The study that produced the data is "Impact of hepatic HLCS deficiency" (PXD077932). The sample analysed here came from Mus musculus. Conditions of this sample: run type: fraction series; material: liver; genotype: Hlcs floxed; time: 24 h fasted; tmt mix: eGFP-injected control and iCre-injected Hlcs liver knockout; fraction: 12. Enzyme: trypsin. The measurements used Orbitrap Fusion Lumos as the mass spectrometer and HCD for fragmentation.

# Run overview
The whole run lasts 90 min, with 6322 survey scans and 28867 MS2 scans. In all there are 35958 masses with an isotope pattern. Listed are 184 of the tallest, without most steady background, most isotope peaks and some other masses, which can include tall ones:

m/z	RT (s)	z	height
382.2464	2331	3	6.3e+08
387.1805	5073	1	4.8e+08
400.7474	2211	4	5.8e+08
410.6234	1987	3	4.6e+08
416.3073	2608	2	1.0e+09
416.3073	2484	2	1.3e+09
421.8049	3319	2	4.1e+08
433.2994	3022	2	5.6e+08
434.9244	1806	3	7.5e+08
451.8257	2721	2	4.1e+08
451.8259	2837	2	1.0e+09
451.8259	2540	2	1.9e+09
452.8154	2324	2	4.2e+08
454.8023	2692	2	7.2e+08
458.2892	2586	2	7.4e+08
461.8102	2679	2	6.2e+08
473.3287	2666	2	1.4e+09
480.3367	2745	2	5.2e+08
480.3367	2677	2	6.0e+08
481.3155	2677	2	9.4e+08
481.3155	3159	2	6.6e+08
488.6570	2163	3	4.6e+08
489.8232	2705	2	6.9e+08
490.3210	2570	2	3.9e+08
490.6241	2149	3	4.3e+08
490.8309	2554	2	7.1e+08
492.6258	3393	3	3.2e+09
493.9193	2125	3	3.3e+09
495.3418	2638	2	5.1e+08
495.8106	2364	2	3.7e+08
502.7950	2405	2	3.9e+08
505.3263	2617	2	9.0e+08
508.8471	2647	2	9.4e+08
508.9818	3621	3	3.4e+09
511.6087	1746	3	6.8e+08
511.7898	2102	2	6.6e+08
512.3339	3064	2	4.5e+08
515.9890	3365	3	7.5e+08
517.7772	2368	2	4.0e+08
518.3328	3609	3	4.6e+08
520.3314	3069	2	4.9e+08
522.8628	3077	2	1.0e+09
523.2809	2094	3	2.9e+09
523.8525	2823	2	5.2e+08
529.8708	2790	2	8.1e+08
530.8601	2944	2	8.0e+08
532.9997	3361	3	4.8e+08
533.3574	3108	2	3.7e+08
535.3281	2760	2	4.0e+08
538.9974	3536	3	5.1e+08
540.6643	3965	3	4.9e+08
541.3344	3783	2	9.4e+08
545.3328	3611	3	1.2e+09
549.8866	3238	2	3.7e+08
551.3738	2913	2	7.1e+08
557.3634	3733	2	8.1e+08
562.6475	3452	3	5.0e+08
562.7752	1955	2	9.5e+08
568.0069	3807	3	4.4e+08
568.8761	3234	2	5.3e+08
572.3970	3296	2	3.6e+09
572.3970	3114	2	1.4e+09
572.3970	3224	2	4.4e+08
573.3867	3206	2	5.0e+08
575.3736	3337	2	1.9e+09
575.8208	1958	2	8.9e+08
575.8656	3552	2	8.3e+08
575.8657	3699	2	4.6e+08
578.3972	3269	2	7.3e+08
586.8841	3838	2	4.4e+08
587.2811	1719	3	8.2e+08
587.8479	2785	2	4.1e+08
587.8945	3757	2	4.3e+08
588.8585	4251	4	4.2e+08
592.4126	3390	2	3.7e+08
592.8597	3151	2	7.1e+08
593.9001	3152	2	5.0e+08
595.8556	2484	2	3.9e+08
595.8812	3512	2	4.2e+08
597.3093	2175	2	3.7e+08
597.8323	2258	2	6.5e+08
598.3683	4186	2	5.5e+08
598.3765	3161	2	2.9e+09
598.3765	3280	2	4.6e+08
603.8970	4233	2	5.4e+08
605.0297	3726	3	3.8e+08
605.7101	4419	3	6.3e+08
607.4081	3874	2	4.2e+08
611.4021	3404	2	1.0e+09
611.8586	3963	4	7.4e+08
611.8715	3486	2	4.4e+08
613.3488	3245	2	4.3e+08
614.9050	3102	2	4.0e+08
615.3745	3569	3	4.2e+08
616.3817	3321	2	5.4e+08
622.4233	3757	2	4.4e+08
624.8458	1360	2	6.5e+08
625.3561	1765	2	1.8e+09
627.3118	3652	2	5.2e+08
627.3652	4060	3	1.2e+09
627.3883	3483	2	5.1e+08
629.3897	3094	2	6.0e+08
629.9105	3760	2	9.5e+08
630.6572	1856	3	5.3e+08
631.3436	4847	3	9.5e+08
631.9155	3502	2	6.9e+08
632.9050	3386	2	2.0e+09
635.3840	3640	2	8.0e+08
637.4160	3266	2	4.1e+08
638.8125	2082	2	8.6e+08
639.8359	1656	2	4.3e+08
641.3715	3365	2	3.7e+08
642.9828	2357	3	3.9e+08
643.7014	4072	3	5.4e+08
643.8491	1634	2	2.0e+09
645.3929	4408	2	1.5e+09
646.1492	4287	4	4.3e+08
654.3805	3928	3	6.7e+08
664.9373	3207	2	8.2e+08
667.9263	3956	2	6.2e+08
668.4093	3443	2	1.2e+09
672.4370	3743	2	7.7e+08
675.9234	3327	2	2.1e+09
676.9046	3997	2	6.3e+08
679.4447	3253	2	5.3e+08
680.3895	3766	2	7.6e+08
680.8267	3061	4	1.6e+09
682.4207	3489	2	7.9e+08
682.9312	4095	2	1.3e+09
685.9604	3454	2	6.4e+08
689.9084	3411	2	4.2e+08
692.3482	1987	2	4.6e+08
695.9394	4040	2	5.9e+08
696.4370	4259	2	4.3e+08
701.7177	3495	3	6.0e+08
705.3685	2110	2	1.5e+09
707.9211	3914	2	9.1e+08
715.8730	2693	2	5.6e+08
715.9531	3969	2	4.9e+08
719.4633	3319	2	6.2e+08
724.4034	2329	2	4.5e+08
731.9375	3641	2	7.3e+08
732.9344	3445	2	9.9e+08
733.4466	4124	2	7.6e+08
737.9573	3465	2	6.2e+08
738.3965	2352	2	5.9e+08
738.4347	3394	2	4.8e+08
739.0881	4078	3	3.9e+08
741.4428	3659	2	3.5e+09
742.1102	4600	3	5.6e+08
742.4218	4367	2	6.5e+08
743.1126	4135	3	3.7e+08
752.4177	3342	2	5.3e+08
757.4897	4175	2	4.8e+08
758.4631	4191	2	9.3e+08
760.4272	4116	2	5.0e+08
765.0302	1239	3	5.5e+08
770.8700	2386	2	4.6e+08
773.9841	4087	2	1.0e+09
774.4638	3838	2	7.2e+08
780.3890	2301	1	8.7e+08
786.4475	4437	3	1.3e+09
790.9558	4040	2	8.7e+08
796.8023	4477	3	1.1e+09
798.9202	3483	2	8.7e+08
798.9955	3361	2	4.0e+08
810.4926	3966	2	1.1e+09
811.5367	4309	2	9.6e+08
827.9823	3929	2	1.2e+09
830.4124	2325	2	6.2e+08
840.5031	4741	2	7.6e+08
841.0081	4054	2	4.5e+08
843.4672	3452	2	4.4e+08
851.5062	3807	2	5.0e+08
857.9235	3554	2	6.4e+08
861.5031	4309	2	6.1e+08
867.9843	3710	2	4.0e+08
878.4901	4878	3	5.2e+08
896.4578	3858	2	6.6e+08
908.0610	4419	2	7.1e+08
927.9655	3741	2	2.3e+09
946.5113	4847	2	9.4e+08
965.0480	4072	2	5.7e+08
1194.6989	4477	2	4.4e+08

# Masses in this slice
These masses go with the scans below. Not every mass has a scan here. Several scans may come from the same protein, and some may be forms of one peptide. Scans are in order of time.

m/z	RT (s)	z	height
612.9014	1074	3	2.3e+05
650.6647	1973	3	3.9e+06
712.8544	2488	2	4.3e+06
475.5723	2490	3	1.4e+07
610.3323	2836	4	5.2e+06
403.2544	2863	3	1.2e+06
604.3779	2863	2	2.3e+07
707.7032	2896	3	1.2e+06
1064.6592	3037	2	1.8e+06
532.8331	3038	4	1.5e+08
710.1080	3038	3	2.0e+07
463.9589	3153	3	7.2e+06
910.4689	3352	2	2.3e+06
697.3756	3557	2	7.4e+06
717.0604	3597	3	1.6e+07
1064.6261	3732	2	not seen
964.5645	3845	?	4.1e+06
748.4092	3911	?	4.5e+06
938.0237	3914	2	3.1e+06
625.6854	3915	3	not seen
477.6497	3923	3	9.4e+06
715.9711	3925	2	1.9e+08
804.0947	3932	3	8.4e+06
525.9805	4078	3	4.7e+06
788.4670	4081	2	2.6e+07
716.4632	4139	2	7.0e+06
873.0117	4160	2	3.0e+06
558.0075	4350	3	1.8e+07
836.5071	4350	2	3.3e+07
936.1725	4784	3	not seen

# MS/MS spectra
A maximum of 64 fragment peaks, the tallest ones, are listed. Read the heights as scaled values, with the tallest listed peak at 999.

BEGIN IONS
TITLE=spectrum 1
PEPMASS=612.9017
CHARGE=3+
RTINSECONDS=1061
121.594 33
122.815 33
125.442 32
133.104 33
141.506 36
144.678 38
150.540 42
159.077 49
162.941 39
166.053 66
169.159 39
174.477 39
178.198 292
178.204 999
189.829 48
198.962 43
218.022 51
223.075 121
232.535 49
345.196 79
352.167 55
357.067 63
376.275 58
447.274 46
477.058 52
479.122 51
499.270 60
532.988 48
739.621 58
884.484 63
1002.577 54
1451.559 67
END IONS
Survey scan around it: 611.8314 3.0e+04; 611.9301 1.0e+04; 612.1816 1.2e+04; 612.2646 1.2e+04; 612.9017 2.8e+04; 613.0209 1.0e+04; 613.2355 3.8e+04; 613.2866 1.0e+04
Matches: no peptide assigned

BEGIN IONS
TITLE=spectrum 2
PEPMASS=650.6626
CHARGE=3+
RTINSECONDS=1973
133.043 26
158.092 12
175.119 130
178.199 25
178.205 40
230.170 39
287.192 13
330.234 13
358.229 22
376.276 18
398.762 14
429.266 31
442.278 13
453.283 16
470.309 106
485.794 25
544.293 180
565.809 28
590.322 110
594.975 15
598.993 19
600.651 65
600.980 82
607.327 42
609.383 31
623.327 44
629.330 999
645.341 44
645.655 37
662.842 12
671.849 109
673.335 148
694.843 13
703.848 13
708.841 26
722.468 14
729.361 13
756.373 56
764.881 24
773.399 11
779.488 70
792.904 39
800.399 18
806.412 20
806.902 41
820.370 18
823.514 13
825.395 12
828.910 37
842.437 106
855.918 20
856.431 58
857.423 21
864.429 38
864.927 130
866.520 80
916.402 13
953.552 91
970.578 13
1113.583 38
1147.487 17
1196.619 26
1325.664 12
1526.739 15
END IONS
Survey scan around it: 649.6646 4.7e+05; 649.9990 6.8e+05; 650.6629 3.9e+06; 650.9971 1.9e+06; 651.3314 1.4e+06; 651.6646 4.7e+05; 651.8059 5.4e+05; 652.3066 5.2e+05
Matches: {"[+229.1629]-GAADEM[+15.9949]C[+57.0215]SSGLRPVVR": "almost certain"}
Peak identities: {"p-64^3+": 629.330, "b4": 544.293, "b5": 673.335, "y1": 175.119, "y12-64^2+": 671.849, "y4": 470.309, "y9-17": 953.552, "y8-17": 866.520, "y7-17": 779.488, "b6-64": 756.373, "a5": 645.341, "whole tag": 230.170, "y10-17": 1113.583, "y5-17": 609.383, "b3": 429.266, "y10^2+": 565.809, "imm(C(cam))": 133.043, "y9^2+": 485.794, "b2": 358.229, "b6": 820.370, "b10-64": 1147.487, "y4-17": 453.283, "y7^2+": 398.762, "y6-17": 722.468, "y9": 970.578, "y12^2+": 703.848, "b1": 287.192, "y12-18^2+": 694.843, "a2": 330.234, "b7-64": 916.402, "y8^2+": 442.278, "y1-17": 158.092}

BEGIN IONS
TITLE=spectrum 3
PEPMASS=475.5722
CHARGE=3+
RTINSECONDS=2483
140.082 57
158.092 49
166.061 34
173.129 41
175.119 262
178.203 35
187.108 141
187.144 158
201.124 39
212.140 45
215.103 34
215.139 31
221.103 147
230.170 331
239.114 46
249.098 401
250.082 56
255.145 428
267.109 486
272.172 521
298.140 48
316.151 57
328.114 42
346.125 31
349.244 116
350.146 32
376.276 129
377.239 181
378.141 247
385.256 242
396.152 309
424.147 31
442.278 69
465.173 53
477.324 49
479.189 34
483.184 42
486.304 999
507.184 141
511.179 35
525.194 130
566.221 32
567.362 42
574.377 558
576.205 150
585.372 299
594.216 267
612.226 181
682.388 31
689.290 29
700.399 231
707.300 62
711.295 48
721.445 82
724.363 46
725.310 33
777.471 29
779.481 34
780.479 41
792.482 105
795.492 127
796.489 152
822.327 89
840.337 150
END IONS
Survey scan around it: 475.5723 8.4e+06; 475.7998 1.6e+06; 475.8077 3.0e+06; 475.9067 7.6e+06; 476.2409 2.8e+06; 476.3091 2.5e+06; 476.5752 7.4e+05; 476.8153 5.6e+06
Matches: {"EHEESLDVTIPR": "almost certain"}
Peak identities: {"y4": 486.304, "y2": 272.172, "b2": 267.109, "y2-17": 255.145, "b2-18": 249.098, "b3": 396.152, "y5": 585.372, "b5-18": 594.216, "y1": 175.119, "b3-18": 378.141, "y3": 385.256, "y6": 700.399, "b5": 612.226, "int TI-28": 187.144, "b7": 840.337, "b4-18": 507.184, "int DV-28": 187.108, "b4": 525.194, "b7-18": 822.327, "b6-18": 707.300, "int SLD": 316.151, "y1-17": 158.092, "int SLD-18": 298.140, "a2": 239.114, "y5-18": 567.362, "int EES-18": 328.114, "int HEES": 483.184, "int SL-28": 173.129, "int SL": 201.124, "int DV": 215.103, "b6": 725.310, "int TI": 215.139, "y6-18": 682.388, "int EES": 346.125}

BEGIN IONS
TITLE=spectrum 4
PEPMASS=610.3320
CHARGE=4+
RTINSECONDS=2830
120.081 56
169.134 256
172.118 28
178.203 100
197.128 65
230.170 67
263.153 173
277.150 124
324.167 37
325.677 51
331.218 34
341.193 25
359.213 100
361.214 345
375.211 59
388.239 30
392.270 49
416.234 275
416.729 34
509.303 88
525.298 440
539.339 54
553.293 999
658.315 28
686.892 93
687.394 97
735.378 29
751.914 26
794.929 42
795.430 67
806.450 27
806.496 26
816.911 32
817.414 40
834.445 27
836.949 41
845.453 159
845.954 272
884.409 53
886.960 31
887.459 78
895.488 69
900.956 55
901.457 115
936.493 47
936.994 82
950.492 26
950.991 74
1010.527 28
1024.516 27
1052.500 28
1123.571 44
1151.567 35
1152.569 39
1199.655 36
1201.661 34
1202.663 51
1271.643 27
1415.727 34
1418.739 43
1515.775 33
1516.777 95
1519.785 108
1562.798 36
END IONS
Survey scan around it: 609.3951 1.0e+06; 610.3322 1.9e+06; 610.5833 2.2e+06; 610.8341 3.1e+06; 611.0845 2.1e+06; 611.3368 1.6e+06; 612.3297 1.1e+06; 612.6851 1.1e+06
Matches: not identified

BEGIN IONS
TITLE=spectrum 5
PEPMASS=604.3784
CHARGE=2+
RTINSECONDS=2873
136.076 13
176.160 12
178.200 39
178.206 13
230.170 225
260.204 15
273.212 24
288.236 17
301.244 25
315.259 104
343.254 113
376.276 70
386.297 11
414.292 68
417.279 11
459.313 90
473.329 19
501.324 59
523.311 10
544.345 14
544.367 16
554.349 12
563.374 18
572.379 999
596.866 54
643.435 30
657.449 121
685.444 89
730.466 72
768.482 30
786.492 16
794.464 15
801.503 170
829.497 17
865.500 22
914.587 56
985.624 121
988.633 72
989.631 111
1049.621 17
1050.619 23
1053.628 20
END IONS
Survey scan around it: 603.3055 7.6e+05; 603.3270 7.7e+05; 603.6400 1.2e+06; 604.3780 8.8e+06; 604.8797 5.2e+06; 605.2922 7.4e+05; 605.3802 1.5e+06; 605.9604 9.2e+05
Matches: {"[+229.1629]-IASAIM[+15.9949]K[+229.1629]": "almost certain"}
Peak identities: {"p-64^2+": 572.379, "whole tag": 230.170, "y6-64": 801.503, "a5": 657.449, "b1": 343.254, "a1": 315.259, "y2-64": 459.313, "b5": 685.444, "y5-64": 730.466, "y1": 376.276, "b2": 414.292, "b3": 501.324, "y4-64": 643.435, "b6-64": 768.482, "y6": 865.500, "a3": 473.329, "y5": 794.464, "b4-18": 554.349, "a2": 386.297, "y2": 523.311}

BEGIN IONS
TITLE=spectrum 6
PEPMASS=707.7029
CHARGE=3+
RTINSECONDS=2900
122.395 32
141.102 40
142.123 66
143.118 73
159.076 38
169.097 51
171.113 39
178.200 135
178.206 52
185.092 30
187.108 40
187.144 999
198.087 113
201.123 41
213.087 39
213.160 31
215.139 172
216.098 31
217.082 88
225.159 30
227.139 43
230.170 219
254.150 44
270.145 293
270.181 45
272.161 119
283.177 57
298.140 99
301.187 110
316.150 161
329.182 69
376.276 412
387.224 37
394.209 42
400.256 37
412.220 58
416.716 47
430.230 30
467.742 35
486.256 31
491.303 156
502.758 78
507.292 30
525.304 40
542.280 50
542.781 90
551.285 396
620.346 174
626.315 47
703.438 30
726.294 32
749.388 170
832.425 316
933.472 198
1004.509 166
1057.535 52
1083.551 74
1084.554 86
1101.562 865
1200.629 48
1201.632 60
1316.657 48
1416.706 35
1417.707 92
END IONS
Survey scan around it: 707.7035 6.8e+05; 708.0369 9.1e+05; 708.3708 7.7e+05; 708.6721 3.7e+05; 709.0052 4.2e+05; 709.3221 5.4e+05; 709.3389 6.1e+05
Matches: none found

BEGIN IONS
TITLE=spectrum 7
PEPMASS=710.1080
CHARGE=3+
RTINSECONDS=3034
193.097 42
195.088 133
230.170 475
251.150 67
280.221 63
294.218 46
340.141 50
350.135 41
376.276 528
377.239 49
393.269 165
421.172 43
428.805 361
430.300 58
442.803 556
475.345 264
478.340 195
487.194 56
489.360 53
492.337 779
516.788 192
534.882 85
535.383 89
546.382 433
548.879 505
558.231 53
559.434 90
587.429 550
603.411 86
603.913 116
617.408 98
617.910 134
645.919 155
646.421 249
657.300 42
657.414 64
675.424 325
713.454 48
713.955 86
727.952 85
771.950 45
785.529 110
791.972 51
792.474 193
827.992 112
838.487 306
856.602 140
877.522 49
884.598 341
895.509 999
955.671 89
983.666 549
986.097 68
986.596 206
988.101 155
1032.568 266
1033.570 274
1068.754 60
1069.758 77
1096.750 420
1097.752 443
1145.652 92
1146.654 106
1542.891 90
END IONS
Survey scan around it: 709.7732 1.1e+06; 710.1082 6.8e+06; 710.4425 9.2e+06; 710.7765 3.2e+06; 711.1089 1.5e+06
Matches: {"[+229.1629]-K[+229.1629]PTVVLHGYEAVK[+229.1629]": "almost certain"}
Peak identities: {"y6": 895.509, "b5^2+": 492.337, "b4^2+": 442.803, "b1": 587.429, "b5": 983.666, "y1": 376.276, "b6^2+": 548.879, "whole tag": 230.170, "b6 isotope": 1097.752, "y3": 546.382, "b6": 1096.750, "b4": 884.598, "y4": 675.424, "y5": 838.487, "y7 isotope": 1033.570, "y7": 1032.568, "y2": 475.345, "y7^2+": 516.788, "b3^2+": 393.269, "b8^2+": 645.919, "a4": 856.602, "b7^2+ isotope": 617.910, "int HG": 195.088, "b3": 785.529, "y8 isotope": 1146.654, "b7^2+": 617.408, "y8": 1145.652, "a1": 559.434, "a5": 955.671, "a6 isotope": 1069.758, "int LH": 251.150, "y4-18": 657.414, "a6": 1068.754, "int HGYE": 487.194, "b10^2+": 791.972, "b1^2+": 294.218, "int GYEA": 421.172, "int GYE": 350.135}

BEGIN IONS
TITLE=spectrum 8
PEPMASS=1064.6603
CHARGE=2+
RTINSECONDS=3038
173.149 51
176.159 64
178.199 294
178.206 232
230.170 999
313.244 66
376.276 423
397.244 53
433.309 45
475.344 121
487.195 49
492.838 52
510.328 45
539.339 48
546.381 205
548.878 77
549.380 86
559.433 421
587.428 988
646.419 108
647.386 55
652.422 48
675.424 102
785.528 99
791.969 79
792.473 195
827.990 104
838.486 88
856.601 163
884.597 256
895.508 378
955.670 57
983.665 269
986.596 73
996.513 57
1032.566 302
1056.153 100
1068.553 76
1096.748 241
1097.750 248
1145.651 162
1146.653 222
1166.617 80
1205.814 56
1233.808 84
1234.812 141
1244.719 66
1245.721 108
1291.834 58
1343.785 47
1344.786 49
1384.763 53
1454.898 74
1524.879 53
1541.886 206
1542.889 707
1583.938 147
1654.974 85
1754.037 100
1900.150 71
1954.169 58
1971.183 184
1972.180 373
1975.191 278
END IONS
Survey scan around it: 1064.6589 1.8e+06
The same neutral mass as scan 7, in a different charge state and at about the same time. Recurring here: scan 7's y1, y2, y3, y4, y5, y6, y7 and y8.
Matches: {"[+229.1629]-K[+229.1629]PTVVLHGYEAVK[+229.1629]": "almost certain"}
Peak identities: {"whole tag": 230.170, "b1": 587.428, "y1": 376.276, "a1": 559.433, "y6": 895.508, "y7": 1032.566, "b5": 983.665, "b4": 884.597, "b6 isotope": 1097.750, "b6": 1096.748, "y8 isotope": 1146.653, "y12": 1541.886, "y3": 546.381, "a4": 856.601, "y8": 1145.651, "y2": 475.344, "y4": 675.424, "p-17^2+": 1056.153, "b3": 785.528, "y5": 838.486, "b6^2+ isotope": 549.380, "b7": 1233.808, "b10^2+": 791.969, "b6^2+": 548.878, "y9": 1244.719, "a5": 955.670, "a7": 1205.814, "int PTVVLH": 647.386, "int PTVV": 397.244, "y10 isotope": 1344.786, "int HGYE": 487.195, "y10": 1343.785, "int PTVVL": 510.328}

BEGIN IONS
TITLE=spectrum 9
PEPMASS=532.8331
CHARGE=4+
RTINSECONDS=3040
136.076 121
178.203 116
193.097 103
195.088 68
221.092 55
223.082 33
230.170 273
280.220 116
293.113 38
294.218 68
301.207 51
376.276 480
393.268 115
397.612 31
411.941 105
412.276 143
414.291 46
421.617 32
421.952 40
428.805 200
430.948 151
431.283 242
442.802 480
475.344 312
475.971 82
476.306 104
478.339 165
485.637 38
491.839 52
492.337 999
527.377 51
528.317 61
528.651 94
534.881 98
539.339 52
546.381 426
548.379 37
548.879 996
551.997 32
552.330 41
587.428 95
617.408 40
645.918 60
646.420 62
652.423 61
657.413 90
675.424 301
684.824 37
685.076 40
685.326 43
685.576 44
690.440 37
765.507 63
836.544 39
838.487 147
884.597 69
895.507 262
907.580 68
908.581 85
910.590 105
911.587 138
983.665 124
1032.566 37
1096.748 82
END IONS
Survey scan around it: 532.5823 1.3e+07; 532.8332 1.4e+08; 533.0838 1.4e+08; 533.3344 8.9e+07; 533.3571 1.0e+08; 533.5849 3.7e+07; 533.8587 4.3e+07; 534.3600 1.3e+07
Same neutral mass as scan 7, at another charge and at about the same time. The peaks in common include scan 7's b8^2+, y1, y2, y3, y4, y5, y6 and y7.
Matches: {"[+229.1629]-K[+229.1629]PTVVLHGYEAVK[+229.1629]": "almost certain"}
Peak identities: {"b5^2+": 492.337, "b6^2+": 548.879, "b4^2+": 442.802, "y1": 376.276, "y3": 546.381, "y2": 475.344, "y4": 675.424, "whole tag": 230.170, "y6": 895.507, "b8^3+": 430.948, "y5": 838.487, "b7^3+ isotope": 412.276, "b5": 983.665, "imm(Y)": 136.076, "b3^2+": 393.268, "b7^3+": 411.941, "int GY-28": 193.097, "b1": 587.428, "b10^3+ isotope": 528.651, "y4-18": 657.413, "b6": 1096.748, "b4": 884.597, "b1^2+": 294.218, "int HG": 195.088, "b8^2+ isotope": 646.420, "b10^3+": 528.317, "b8^2+": 645.918, "int GY": 221.092, "b11^3+ isotope": 552.330, "b7^2+": 617.408, "int YE": 293.113, "y7": 1032.566, "b11^3+": 551.997}

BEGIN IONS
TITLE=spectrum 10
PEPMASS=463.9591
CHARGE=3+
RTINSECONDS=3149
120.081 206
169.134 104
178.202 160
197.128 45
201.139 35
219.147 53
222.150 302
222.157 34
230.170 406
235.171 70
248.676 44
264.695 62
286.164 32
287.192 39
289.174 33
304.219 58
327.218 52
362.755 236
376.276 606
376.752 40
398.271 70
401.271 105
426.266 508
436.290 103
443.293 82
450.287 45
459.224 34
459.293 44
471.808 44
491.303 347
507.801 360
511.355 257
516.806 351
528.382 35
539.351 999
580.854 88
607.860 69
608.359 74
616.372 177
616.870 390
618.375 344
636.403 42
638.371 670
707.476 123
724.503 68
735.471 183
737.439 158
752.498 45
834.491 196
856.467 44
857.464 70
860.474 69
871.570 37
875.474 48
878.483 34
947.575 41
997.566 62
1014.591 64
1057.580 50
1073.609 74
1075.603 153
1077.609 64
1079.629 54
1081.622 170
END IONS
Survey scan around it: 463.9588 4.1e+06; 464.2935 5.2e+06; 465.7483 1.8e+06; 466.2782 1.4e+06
Matches: {"[+229.1629]-GRIPVFDK[+229.1629]": "about even", "[+229.1629]-GRLPVFDK[+229.1629]": "about even"}
The sequence fits with Ile and with Leu.
Peak identities for the leading candidate: {"b3-17": 539.351, "y3": 638.371, "y1": 376.276, "b2-17": 426.266, "whole tag": 230.170, "b7^2+": 507.801, "y2": 491.303, "b2^2+": 222.150, "imm(F)": 120.081, "y5": 834.491, "b5-17": 735.471, "y4": 737.439, "int PV-28": 169.134, "b2": 443.293, "a5": 724.503, "b7": 1014.591, "b7-17": 997.566, "b4^2+": 327.218, "b6^2+": 450.287, "b5": 752.498, "int PV": 197.128, "b4-17": 636.403, "y6": 947.575, "b5^2+": 376.752, "b1": 287.192, "a3": 528.382, "int PVFD": 459.224}

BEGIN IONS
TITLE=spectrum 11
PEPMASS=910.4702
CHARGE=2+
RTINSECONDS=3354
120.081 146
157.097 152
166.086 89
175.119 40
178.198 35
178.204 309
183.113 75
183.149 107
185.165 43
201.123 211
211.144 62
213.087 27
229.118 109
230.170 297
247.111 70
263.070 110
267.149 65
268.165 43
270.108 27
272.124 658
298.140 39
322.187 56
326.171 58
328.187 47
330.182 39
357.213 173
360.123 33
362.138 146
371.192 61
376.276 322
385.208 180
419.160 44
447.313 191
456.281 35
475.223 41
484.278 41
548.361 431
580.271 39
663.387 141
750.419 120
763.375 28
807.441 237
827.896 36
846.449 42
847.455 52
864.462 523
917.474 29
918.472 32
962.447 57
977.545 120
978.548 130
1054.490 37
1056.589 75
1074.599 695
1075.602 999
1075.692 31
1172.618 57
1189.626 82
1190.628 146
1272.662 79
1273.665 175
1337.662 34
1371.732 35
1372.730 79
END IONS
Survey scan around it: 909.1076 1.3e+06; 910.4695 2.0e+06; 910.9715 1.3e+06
Matches: {"GVDIVM[+15.9949]DPLGGSDTAK[+229.1629]": "almost certain"}
Peak identities: {"y9": 1074.599, "b3": 272.124, "y7": 864.462, "y3": 548.361, "y1": 376.276, "whole tag": 230.170, "y6": 807.441, "int DI-28": 201.123, "y2": 447.313, "b4": 385.208, "a4": 357.213, "b2": 157.097, "int VM[+15.9949]D": 362.138, "y4": 663.387, "y8 isotope": 978.548, "y5": 750.419, "y8": 977.545, "int M[+15.9949]D": 263.070, "int DI": 229.118, "int PL-28": 183.149, "y10": 1189.626, "y11-64": 1272.662, "y9-18": 1056.589, "int VM[+15.9949]": 247.111, "int PL": 211.144, "int DPL": 326.171, "int VDI": 328.187, "int PLG": 268.165, "y7-18": 846.449, "int DIVM[+15.9949]": 475.223, "b5": 484.278, "a5": 456.281, "y12-64": 1371.732, "int M[+15.9949]DP": 360.123, "int DP": 213.087}

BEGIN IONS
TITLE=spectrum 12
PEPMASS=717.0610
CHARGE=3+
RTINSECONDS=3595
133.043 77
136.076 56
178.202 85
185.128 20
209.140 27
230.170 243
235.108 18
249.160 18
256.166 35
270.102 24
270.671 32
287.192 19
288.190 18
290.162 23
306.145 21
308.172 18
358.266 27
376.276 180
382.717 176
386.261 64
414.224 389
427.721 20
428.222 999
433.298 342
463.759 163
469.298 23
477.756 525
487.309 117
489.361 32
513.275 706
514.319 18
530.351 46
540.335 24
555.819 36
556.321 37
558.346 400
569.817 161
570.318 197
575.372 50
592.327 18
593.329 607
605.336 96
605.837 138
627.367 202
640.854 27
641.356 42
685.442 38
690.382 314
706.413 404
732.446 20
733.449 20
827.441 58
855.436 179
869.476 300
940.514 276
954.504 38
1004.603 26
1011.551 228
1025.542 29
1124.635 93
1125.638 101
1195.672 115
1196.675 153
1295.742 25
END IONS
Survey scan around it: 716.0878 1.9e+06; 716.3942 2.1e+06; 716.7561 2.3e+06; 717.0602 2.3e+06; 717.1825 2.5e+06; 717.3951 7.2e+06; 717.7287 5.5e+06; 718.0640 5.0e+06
Matches: {"[+229.1629]-GVTAC[+57.0215]HVALAAYLC[+57.0215]GK[+229.1629]": "almost certain"}
Peak identities: {"b6^2+": 428.222, "b8^2+": 513.275, "y3": 593.329, "b7^2+": 477.756, "y4": 706.413, "b4": 558.346, "y2": 433.298, "y5": 869.476, "y6": 940.514, "whole tag": 230.170, "y7": 1011.551, "b9^2+ isotope": 570.318, "y1": 376.276, "b6": 855.436, "b9^2+": 569.817, "y9 isotope": 1196.675, "b10^2+ isotope": 605.837, "b3": 487.309, "y9": 1195.672, "y8 isotope": 1125.638, "b10^2+": 605.336, "y8": 1124.635, "imm(C(cam))": 133.043, "b2": 386.261, "a6": 827.441, "imm(Y)": 136.076, "a4": 530.351, "b11^2+ isotope": 641.356, "b7": 954.504, "int ALA": 256.166, "b8": 1025.542, "b11^2+": 640.854, "a2": 358.266, "b4-18": 540.335, "b3-18": 469.298, "int AAY": 306.145, "int AL": 185.128, "b1": 287.192, "int AY": 235.108, "int HVA": 308.172}

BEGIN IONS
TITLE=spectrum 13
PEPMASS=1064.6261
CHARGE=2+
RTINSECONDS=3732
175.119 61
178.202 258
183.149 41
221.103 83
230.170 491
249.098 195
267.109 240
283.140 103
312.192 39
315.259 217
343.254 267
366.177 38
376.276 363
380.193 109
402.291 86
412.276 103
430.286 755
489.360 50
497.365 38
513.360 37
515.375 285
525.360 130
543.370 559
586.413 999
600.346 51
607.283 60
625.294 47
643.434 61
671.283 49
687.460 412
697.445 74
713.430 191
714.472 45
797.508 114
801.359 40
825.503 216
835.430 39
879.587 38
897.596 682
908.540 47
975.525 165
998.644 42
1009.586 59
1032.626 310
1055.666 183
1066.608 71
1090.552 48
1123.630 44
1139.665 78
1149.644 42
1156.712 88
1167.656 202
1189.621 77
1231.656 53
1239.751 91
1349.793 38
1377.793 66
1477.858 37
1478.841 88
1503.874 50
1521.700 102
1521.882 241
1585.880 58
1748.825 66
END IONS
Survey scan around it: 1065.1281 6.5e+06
Matches: {"[+229.1629]-ISLPGQM[+15.9949]TGTPITPLK[+229.1629]": "almost certain"}
Peak identities: {"y3": 586.413, "b2": 430.286, "y6": 897.596, "b3": 543.370, "whole tag": 230.170, "y4": 687.460, "y1": 376.276, "p-64^2+": 1032.626, "a3": 515.375, "b1": 343.254, "y13-64": 1521.882, "a1": 315.259, "b6": 825.503, "b10-64": 1167.656, "y8": 1055.666, "b3-18": 525.360, "a6": 797.508, "int PGQ": 283.140, "b2-18": 412.276, "y10-64": 1239.751, "y9": 1156.712, "b13-64": 1478.841, "a2": 402.291, "b5": 697.445, "b9-64": 1066.608, "b12-64": 1377.793, "b8-64": 1009.586, "y13": 1585.880, "b10": 1231.656, "y2": 489.360, "b7-64": 908.540, "y7": 998.644, "int TPI": 312.192, "y6-18": 879.587}

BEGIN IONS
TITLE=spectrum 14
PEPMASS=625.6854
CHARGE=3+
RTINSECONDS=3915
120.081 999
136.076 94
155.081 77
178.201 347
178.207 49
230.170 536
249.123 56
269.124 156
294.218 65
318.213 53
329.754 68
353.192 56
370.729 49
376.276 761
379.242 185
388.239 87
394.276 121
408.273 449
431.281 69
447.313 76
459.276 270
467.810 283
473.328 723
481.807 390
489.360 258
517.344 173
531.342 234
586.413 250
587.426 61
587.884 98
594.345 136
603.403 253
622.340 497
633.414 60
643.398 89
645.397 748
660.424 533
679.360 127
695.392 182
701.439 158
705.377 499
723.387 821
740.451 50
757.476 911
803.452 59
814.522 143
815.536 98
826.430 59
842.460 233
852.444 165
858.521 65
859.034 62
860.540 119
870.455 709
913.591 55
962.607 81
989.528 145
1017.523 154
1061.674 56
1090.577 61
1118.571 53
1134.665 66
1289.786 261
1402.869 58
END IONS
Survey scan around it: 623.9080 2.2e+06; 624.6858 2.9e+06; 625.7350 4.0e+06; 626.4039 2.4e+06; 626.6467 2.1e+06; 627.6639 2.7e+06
Matches: {"[+229.1629]-GTAYTFFTPGNLK[+229.1629]": "almost certain"}
Peak identities: {"imm(F)": 120.081, "y5": 757.476, "b5": 723.387, "y1": 376.276, "b6": 870.455, "whole tag": 230.170, "y4": 660.424, "b5-18": 705.377, "b4": 622.340, "b3": 459.276, "y2": 489.360, "y3": 603.403, "a6": 842.460, "y5^2+": 379.242, "a5": 695.392, "b6-18": 852.444, "int PGN": 269.124, "b7": 1017.523, "a7": 989.528, "a4": 594.345, "imm(Y)": 136.076, "y4-17": 643.398, "b2": 388.239, "int PG": 155.081, "a3": 431.281, "y6": 858.521, "a8": 1090.577, "int TF": 249.123, "b8": 1118.571, "y5-17": 740.451, "y5-17^2+": 370.729}

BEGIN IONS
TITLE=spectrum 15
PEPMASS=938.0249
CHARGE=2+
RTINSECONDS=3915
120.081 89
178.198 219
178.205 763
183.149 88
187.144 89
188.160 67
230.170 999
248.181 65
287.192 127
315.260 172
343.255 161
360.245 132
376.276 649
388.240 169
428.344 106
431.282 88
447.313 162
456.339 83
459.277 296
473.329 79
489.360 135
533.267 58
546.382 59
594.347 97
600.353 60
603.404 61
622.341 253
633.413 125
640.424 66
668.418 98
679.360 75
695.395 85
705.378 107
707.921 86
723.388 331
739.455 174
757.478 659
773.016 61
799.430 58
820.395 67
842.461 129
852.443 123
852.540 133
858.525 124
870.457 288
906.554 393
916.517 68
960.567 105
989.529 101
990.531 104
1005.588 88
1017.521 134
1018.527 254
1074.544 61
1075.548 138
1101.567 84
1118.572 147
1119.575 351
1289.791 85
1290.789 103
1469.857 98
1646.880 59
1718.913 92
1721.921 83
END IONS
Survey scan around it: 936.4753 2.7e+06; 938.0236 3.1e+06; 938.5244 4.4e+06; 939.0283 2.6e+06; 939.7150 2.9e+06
The same neutral mass as scan 14, in a different charge state and at about the same time. The peaks in common include scan 14's b6, b7, b8, y1, y2, y3, y5 and y6.
Matches: {"[+229.1629]-GTAYTFFTPGNLK[+229.1629]": "almost certain"}
Peak identities: {"whole tag": 230.170, "y5": 757.478, "y1": 376.276, "b5": 723.388, "b3": 459.277, "b6": 870.457, "b4": 622.341, "b2": 388.240, "b8": 1118.572, "y2": 489.360, "b7": 1017.521, "a2": 360.245, "a6": 842.461, "b1": 287.192, "y6": 858.525, "b6-18": 852.443, "b5-18": 705.378, "a7 isotope": 990.531, "a7": 989.529, "a4": 594.347, "imm(F)": 120.081, "a3": 431.282, "y7": 1005.588, "a5": 695.395, "y3": 603.404}

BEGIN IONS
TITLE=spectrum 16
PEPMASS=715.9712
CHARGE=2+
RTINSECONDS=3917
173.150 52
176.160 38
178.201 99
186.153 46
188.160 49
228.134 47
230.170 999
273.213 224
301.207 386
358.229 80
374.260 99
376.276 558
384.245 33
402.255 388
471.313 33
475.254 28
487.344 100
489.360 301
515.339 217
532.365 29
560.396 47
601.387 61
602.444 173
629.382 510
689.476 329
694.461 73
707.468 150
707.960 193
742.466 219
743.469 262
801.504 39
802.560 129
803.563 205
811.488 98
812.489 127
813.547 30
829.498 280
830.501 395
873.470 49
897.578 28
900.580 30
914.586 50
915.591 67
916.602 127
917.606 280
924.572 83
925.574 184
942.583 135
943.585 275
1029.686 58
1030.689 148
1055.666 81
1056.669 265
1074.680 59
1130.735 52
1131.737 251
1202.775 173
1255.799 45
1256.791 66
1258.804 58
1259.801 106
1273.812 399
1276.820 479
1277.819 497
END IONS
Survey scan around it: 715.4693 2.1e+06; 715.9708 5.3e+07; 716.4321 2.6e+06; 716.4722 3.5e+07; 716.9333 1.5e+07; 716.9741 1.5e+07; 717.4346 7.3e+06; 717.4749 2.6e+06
Matches: {"[+229.1629]-ATLNLSLLK[+229.1629]": "almost certain"}
Peak identities: {"whole tag": 230.170, "y1": 376.276, "b4": 629.382, "b2": 402.255, "b1": 301.207, "y4": 689.476, "y2": 489.360, "b6": 829.498, "a1": 273.213, "b5": 742.466, "b3": 515.339, "y3": 602.444, "b7": 942.583, "y5": 802.560, "y6": 916.602, "a3": 487.344, "a2": 374.260, "b6-18": 811.488, "b7-18": 924.572, "b8": 1055.666, "a4": 601.387, "y7": 1029.686, "y8": 1130.735, "a7": 914.586, "int LN": 228.134, "a6": 801.504, "b2-18": 384.245}

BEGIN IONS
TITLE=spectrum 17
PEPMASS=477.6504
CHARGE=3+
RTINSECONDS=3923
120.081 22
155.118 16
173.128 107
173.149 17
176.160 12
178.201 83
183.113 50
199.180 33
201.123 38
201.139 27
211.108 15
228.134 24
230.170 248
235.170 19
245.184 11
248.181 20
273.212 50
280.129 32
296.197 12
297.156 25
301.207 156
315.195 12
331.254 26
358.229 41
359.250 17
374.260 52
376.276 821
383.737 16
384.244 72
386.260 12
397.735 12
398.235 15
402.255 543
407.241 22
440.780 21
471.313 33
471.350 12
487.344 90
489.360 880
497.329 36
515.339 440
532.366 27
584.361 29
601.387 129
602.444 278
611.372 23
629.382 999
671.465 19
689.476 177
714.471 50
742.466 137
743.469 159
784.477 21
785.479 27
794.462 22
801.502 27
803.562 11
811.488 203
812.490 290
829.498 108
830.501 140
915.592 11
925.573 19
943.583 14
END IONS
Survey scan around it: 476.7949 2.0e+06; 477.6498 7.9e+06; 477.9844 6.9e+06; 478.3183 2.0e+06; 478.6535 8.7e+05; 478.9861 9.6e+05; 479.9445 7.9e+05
The same neutral mass as scan 16, at another charge and at about the same time. The peaks in common include that scan's b3, b4, b5, b6, y1, y2, y3 and y4.
Matches: {"[+229.1629]-ATLNLSLLK[+229.1629]": "almost certain"}
Peak identities: {"b4": 629.382, "y2": 489.360, "y1": 376.276, "b2": 402.255, "b3": 515.339, "y3": 602.444, "whole tag": 230.170, "b6-18": 811.488, "y4": 689.476, "b1": 301.207, "b5": 742.466, "a4": 601.387, "b6": 829.498, "int LS-28": 173.128, "a3": 487.344, "b2-18": 384.244, "a2": 374.260, "int LS-18": 183.113, "a5": 714.471, "a1": 273.212, "int LS": 201.123, "b3-18": 497.329, "a6": 801.502, "int LN": 228.134, "b4-18": 611.372, "y4-18": 671.465, "y1-17": 359.250, "y2-18": 471.350, "y2^2+": 245.184}

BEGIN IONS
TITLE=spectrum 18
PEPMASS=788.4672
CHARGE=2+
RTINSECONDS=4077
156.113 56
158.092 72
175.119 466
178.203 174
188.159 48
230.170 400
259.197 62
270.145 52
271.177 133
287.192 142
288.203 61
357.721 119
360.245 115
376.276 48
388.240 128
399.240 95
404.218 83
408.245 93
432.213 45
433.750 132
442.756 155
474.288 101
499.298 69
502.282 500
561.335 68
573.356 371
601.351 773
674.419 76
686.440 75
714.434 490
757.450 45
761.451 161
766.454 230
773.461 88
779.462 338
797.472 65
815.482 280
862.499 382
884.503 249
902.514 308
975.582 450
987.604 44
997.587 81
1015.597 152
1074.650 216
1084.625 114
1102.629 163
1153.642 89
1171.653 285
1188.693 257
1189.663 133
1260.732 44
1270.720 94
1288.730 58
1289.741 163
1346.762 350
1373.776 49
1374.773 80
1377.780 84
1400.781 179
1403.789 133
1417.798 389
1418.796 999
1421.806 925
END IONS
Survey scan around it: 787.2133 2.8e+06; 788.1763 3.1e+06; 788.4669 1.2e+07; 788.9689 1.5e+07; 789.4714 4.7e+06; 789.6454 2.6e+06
Matches: {"[+229.1629]-GTNVITSLSSVLR": "almost certain"}
Peak identities: {"b4": 601.351, "b3": 502.282, "b5": 714.434, "y1": 175.119, "y9": 975.582, "whole tag": 230.170, "y8": 862.499, "a4": 573.356, "p-18^2+": 779.462, "b7": 902.514, "b10-18": 1171.653, "b6": 815.482, "y11": 1188.693, "b7-18": 884.503, "y10": 1074.650, "b9": 1102.629, "y12": 1289.741, "y7": 761.451, "b8": 1015.597, "b1": 287.192, "y2-17": 271.177, "b10": 1189.663, "b2": 388.240, "a2": 360.245, "b9-18": 1084.625, "a3": 474.288, "b11-18": 1270.720, "b8-18": 997.587, "y6": 674.419, "a5": 686.440, "y1-17": 158.092, "y5": 561.335, "b6-18": 797.472, "a1": 259.197, "y2": 288.203, "b11": 1288.730, "a8": 987.604, "a11": 1260.732}

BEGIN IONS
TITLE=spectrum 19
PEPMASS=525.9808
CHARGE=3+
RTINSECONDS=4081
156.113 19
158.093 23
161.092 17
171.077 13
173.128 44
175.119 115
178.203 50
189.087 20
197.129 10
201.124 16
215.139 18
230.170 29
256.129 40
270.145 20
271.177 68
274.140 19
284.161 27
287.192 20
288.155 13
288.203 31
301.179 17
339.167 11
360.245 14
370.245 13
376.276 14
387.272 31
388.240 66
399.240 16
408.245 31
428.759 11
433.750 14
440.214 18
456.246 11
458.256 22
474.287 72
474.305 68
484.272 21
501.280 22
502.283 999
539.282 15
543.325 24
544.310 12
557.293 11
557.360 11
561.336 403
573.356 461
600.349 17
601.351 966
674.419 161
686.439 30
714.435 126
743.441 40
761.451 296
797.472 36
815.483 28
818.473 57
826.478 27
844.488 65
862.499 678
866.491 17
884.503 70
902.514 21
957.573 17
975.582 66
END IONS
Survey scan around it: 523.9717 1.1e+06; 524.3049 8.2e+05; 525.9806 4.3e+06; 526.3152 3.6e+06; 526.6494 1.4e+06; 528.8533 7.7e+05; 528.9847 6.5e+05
The same neutral mass as scan 18, in a different charge state and at about the same time. Shared peaks include scan 18's b7, y1, y2, y5, y6, y7, y8 and y9.
Matches: {"[+229.1629]-GTNVITSLSSVLR": "almost certain"}
Peak identities: {"b3": 502.283, "b4": 601.351, "y8": 862.499, "a4": 573.356, "y5": 561.336, "y7": 761.451, "y6": 674.419, "b5": 714.435, "y1": 175.119, "a3": 474.287, "b7-18": 884.503, "y2-17": 271.177, "y4": 474.305, "y9": 975.582, "b2": 388.240, "y8-18": 844.488, "int SL-28": 173.128, "int SSV-18": 256.129, "y7-18": 743.441, "b6-18": 797.472, "y3": 387.272, "y2": 288.203, "a5": 686.439, "whole tag": 230.170, "b6": 815.483, "y5-18": 543.325, "y1-17": 158.093, "b7": 902.514, "b3-18": 484.272, "int SLS-18": 270.145, "int TS": 189.087, "b1": 287.192, "int SSV": 274.140, "int IT": 215.139, "int TS-28": 161.092, "y9-18": 957.573, "int SL": 201.124, "a2": 360.245, "int TS-18": 171.077, "int SLS": 288.155, "y3-17": 370.245, "y5-17": 544.310, "int IT-18": 197.129}

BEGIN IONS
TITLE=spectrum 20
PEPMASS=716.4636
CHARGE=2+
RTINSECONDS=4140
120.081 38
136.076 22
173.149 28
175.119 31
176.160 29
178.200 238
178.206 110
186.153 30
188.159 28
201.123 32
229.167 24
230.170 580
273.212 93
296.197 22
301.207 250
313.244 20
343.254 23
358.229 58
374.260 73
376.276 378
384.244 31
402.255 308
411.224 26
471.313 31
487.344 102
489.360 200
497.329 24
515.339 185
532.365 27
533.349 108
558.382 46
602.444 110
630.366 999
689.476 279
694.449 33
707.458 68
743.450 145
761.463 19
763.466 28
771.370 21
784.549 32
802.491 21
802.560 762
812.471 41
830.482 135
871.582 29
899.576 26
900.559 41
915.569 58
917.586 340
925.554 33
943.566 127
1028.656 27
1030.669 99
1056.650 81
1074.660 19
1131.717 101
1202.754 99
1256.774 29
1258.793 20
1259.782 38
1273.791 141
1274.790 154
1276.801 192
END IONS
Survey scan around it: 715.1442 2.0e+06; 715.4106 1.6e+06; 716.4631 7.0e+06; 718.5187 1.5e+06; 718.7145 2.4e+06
Against scan 17, this peptide measures about 0.98 Da heavier. The peaks in common include scan 17's b1, b2, b3, y1, y2, y3 and y4. Moved by the same mass: scan 17's b4 to 630.366, b5 to 743.450, b6 to 830.482.
Matches: {"[+229.1629]-ATLN[+0.9840]LSLLK[+229.1629]": "almost certain"}
Peak identities: {"b4": 630.366, "y5": 802.560, "whole tag": 230.170, "y1": 376.276, "y6": 917.586, "b2": 402.255, "y4": 689.476, "b1": 301.207, "y2": 489.360, "b3": 515.339, "b5": 743.450, "b6": 830.482, "b7": 943.566, "y3": 602.444, "a3": 487.344, "y8": 1131.717, "y7": 1030.669, "a1": 273.212, "b8": 1056.650, "a2": 374.260, "p-18^2+": 707.458, "a7": 915.569, "y6-17": 900.559, "b6-18": 812.471, "b7-18": 925.554, "y5-18": 784.549, "int LS": 201.123, "b2-18": 384.244, "a8": 1028.656, "y6-18": 899.576, "b3-18": 497.329, "a6": 802.491}

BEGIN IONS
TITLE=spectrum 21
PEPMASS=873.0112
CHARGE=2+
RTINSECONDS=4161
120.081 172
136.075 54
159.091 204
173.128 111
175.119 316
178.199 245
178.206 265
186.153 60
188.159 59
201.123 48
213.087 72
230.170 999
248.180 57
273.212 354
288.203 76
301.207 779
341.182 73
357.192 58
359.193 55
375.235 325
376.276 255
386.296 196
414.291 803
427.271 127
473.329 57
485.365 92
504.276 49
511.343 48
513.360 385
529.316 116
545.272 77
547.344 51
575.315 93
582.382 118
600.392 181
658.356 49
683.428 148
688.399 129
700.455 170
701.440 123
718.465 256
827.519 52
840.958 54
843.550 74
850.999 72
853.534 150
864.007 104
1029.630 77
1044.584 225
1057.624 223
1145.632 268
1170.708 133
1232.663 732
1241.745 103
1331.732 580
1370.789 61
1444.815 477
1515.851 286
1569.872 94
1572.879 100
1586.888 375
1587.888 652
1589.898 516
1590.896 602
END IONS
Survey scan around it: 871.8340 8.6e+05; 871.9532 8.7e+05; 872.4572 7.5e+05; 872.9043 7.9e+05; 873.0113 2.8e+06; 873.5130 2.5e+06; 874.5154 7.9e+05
Matches: {"[+229.1629]-ALVSTK[+42.0106]WLAESIR": "highly likely"}
Peak identities: {"whole tag": 230.170, "b2": 414.291, "b1": 301.207, "y10": 1232.663, "y11": 1331.732, "y12": 1444.815, "b3": 513.360, "a1": 273.212, "y3": 375.235, "y1": 175.119, "y9": 1145.632, "y8": 1044.584, "b7": 1057.624, "imm(W)": 159.091, "a2": 386.296, "b4": 600.392, "b6-18": 853.534, "b5-18": 683.428, "b8": 1170.708, "y6": 688.399, "b6-18^2+": 427.271, "b5": 701.440, "b4-18": 582.382, "b7^2+": 529.316, "int SI-28": 173.128, "p-18^2+": 864.007, "b9": 1241.745, "y5": 575.315, "a3": 485.365, "a7": 1029.630, "int STK[+42.0106]W": 545.272, "y2": 288.203, "int STK[+42.0106]-18": 341.182, "b10": 1370.789, "int K[+42.0106]W": 357.192, "int STK[+42.0106]": 359.193, "y4": 504.276, "int SI": 201.123}

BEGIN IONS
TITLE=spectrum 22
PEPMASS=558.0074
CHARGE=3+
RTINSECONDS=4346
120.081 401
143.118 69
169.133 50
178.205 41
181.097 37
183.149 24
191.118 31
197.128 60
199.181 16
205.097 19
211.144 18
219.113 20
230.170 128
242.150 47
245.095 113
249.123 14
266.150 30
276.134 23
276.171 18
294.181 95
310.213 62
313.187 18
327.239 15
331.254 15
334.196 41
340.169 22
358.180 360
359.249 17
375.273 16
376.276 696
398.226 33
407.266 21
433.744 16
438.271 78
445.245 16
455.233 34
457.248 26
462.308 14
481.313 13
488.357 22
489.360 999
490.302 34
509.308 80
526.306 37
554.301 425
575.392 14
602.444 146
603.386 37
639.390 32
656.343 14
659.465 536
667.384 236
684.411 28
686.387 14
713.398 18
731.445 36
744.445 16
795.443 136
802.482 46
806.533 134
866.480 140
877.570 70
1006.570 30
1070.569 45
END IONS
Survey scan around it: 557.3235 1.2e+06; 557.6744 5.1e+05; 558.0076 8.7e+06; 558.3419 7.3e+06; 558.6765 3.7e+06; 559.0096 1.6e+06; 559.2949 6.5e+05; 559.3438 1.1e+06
Matches: {"M[+15.9949]PIPVIQAFGILK[+229.1629]": "almost certain"}
Peak identities: {"y2": 489.360, "y1": 376.276, "y4": 659.465, "b5": 554.301, "imm(F)": 120.081, "b3": 358.180, "b6": 667.384, "y3": 602.444, "b8": 866.480, "b7": 795.443, "y5": 806.533, "whole tag": 230.170, "b2": 245.095, "b3-64": 294.181, "int PVIQA": 509.308, "int PVIQ": 438.271, "y6": 877.570, "int IPV": 310.213, "int PV": 197.128, "int PV-28": 169.133, "int IQ": 242.150, "b8-64": 802.482, "b10": 1070.569, "b6-64": 603.386, "a5": 526.306, "b2-64": 181.097, "b7-64": 731.445, "b4": 455.233, "b5-64": 490.302, "a6": 639.390, "int AF-28": 191.118, "b10-64": 1006.570, "int PI-28": 183.149, "int AFG": 276.134, "b3-18": 340.169, "int PIPV": 407.266, "int AF": 219.113, "int FG": 205.097, "int IQA": 313.187, "int PI": 211.144, "y1-17": 359.249}

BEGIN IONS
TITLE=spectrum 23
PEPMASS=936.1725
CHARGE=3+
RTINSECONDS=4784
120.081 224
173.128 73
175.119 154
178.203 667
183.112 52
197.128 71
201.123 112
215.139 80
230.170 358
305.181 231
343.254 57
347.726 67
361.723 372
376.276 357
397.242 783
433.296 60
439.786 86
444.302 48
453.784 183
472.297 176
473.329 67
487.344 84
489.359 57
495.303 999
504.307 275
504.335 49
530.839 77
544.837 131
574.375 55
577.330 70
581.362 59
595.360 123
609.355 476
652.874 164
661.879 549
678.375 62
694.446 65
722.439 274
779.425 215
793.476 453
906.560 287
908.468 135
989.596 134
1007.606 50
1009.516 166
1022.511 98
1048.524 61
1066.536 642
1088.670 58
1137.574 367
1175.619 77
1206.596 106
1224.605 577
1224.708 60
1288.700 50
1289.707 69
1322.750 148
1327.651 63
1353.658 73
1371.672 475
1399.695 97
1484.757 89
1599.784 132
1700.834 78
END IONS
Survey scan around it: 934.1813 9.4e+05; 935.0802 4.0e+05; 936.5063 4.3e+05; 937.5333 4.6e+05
Matches: {"[+229.1629]-LEHLAITVTDLFSAGTETTSTTLR": "almost certain"}
Peak identities: {"b7-18^2+": 495.303, "b5^2+": 397.242, "y10": 1066.536, "y12": 1224.605, "b10^2+": 661.879, "b3": 609.355, "y13": 1371.672, "b5": 793.476, "b4^2+": 361.723, "y11": 1137.574, "whole tag": 230.170, "b6": 906.560, "b7^2+": 504.307, "b4": 722.439, "b3^2+": 305.181, "imm(F)": 120.081, "y7": 779.425, "b6^2+": 453.784, "b2": 472.297, "y9": 1009.516, "b10-18^2+": 652.874, "y1": 175.119, "b10": 1322.750, "y8": 908.468, "b7-18": 989.596, "y15": 1599.784, "b8-18^2+": 544.837, "b9-18^2+": 595.360, "int TV": 201.123, "y12-18": 1206.596, "y14": 1484.757, "int IT": 215.139, "y16": 1700.834, "int TV-28": 173.128, "y13-18": 1353.658, "int IT-18": 197.128, "y5": 577.330, "a4": 694.446, "y6": 678.375, "y10-18": 1048.524, "a3": 581.362, "b8-18": 1088.670, "b1": 343.254, "int TV-18": 183.112, "b7": 1007.606, "a2": 444.302}

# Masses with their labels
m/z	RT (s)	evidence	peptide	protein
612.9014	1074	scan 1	unknown	-
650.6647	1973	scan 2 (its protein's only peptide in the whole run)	[+229.1629]-GAADEM[+15.9949]C[+57.0215]SSGLRPVVR	Birc6 (rests on one peptide)
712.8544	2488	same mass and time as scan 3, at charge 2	EHEESLDVTIPR	Cyp2c50 (or a close relative)
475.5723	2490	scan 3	EHEESLDVTIPR	Cyp2c50 (or a close relative)
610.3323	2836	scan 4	unknown	-
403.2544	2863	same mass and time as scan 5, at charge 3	[+229.1629]-IASAIM[+15.9949]K[+229.1629]	Fh
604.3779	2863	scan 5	[+229.1629]-IASAIM[+15.9949]K[+229.1629]	Fh
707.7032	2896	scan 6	unknown	-
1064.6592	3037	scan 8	[+229.1629]-K[+229.1629]PTVVLHGYEAVK[+229.1629]	Cyp2c50 (or a close relative)
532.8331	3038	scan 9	[+229.1629]-K[+229.1629]PTVVLHGYEAVK[+229.1629]	Cyp2c50 (or a close relative)
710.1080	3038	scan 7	[+229.1629]-K[+229.1629]PTVVLHGYEAVK[+229.1629]	Cyp2c50 (or a close relative)
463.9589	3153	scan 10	[+229.1629]-GRIPVFDK[+229.1629] (I or L uncertain)	Cyp2c50 (or a close relative)
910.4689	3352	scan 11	GVDIVM[+15.9949]DPLGGSDTAK[+229.1629]	Vat1
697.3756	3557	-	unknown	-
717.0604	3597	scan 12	[+229.1629]-GVTAC[+57.0215]HVALAAYLC[+57.0215]GK[+229.1629]	Tst
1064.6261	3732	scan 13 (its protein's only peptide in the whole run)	[+229.1629]-ISLPGQM[+15.9949]TGTPITPLK[+229.1629]	Gorasp2 (rests on one peptide)
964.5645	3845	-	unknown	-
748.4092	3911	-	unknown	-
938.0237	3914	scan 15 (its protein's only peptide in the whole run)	[+229.1629]-GTAYTFFTPGNLK[+229.1629]	Ddx17 (rests on one peptide)
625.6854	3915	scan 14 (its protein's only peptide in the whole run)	[+229.1629]-GTAYTFFTPGNLK[+229.1629]	Ddx17 (rests on one peptide)
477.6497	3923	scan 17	[+229.1629]-ATLNLSLLK[+229.1629]	Tst
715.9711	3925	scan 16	[+229.1629]-ATLNLSLLK[+229.1629]	Tst
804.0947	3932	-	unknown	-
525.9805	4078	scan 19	[+229.1629]-GTNVITSLSSVLR	Cyp2c50
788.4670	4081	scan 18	[+229.1629]-GTNVITSLSSVLR	Cyp2c50
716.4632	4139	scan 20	[+229.1629]-ATLN[+0.9840]LSLLK[+229.1629]	Tst
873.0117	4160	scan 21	[+229.1629]-ALVSTK[+42.0106]WLAESIR	Tst
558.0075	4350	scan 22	M[+15.9949]PIPVIQAFGILK[+229.1629]	Fh
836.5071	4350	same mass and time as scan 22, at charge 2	M[+15.9949]PIPVIQAFGILK[+229.1629]	Fh
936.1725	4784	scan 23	[+229.1629]-LEHLAITVTDLFSAGTETTSTTLR	Cyp2c50 (or a close relative)

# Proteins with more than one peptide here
- Scans 3, 7, 8, 9, 10, 18, 19 and 23: 5 peptides of Cytochrome P450 2C50 (Cyp2c50, Q91X77). These scans cover residues 72-84, 98-105, 250-261, 284-307 and 384-396 of its 490 residues. 4 of the peptides could also come from a close relative.
- Scans 5 and 22: 2 peptides of Fumarate hydratase, mitochondrial (Fh, P97807). These scans cover residues 85-97 and 113-119 of its 507 residues.
- Scans 12, 16, 17, 20 and 21: 3 peptides of Thiosulfate sulfurtransferase (Tst, P52196). These scans cover residues 9-21, 155-163 and 251-266 of its 297 residues.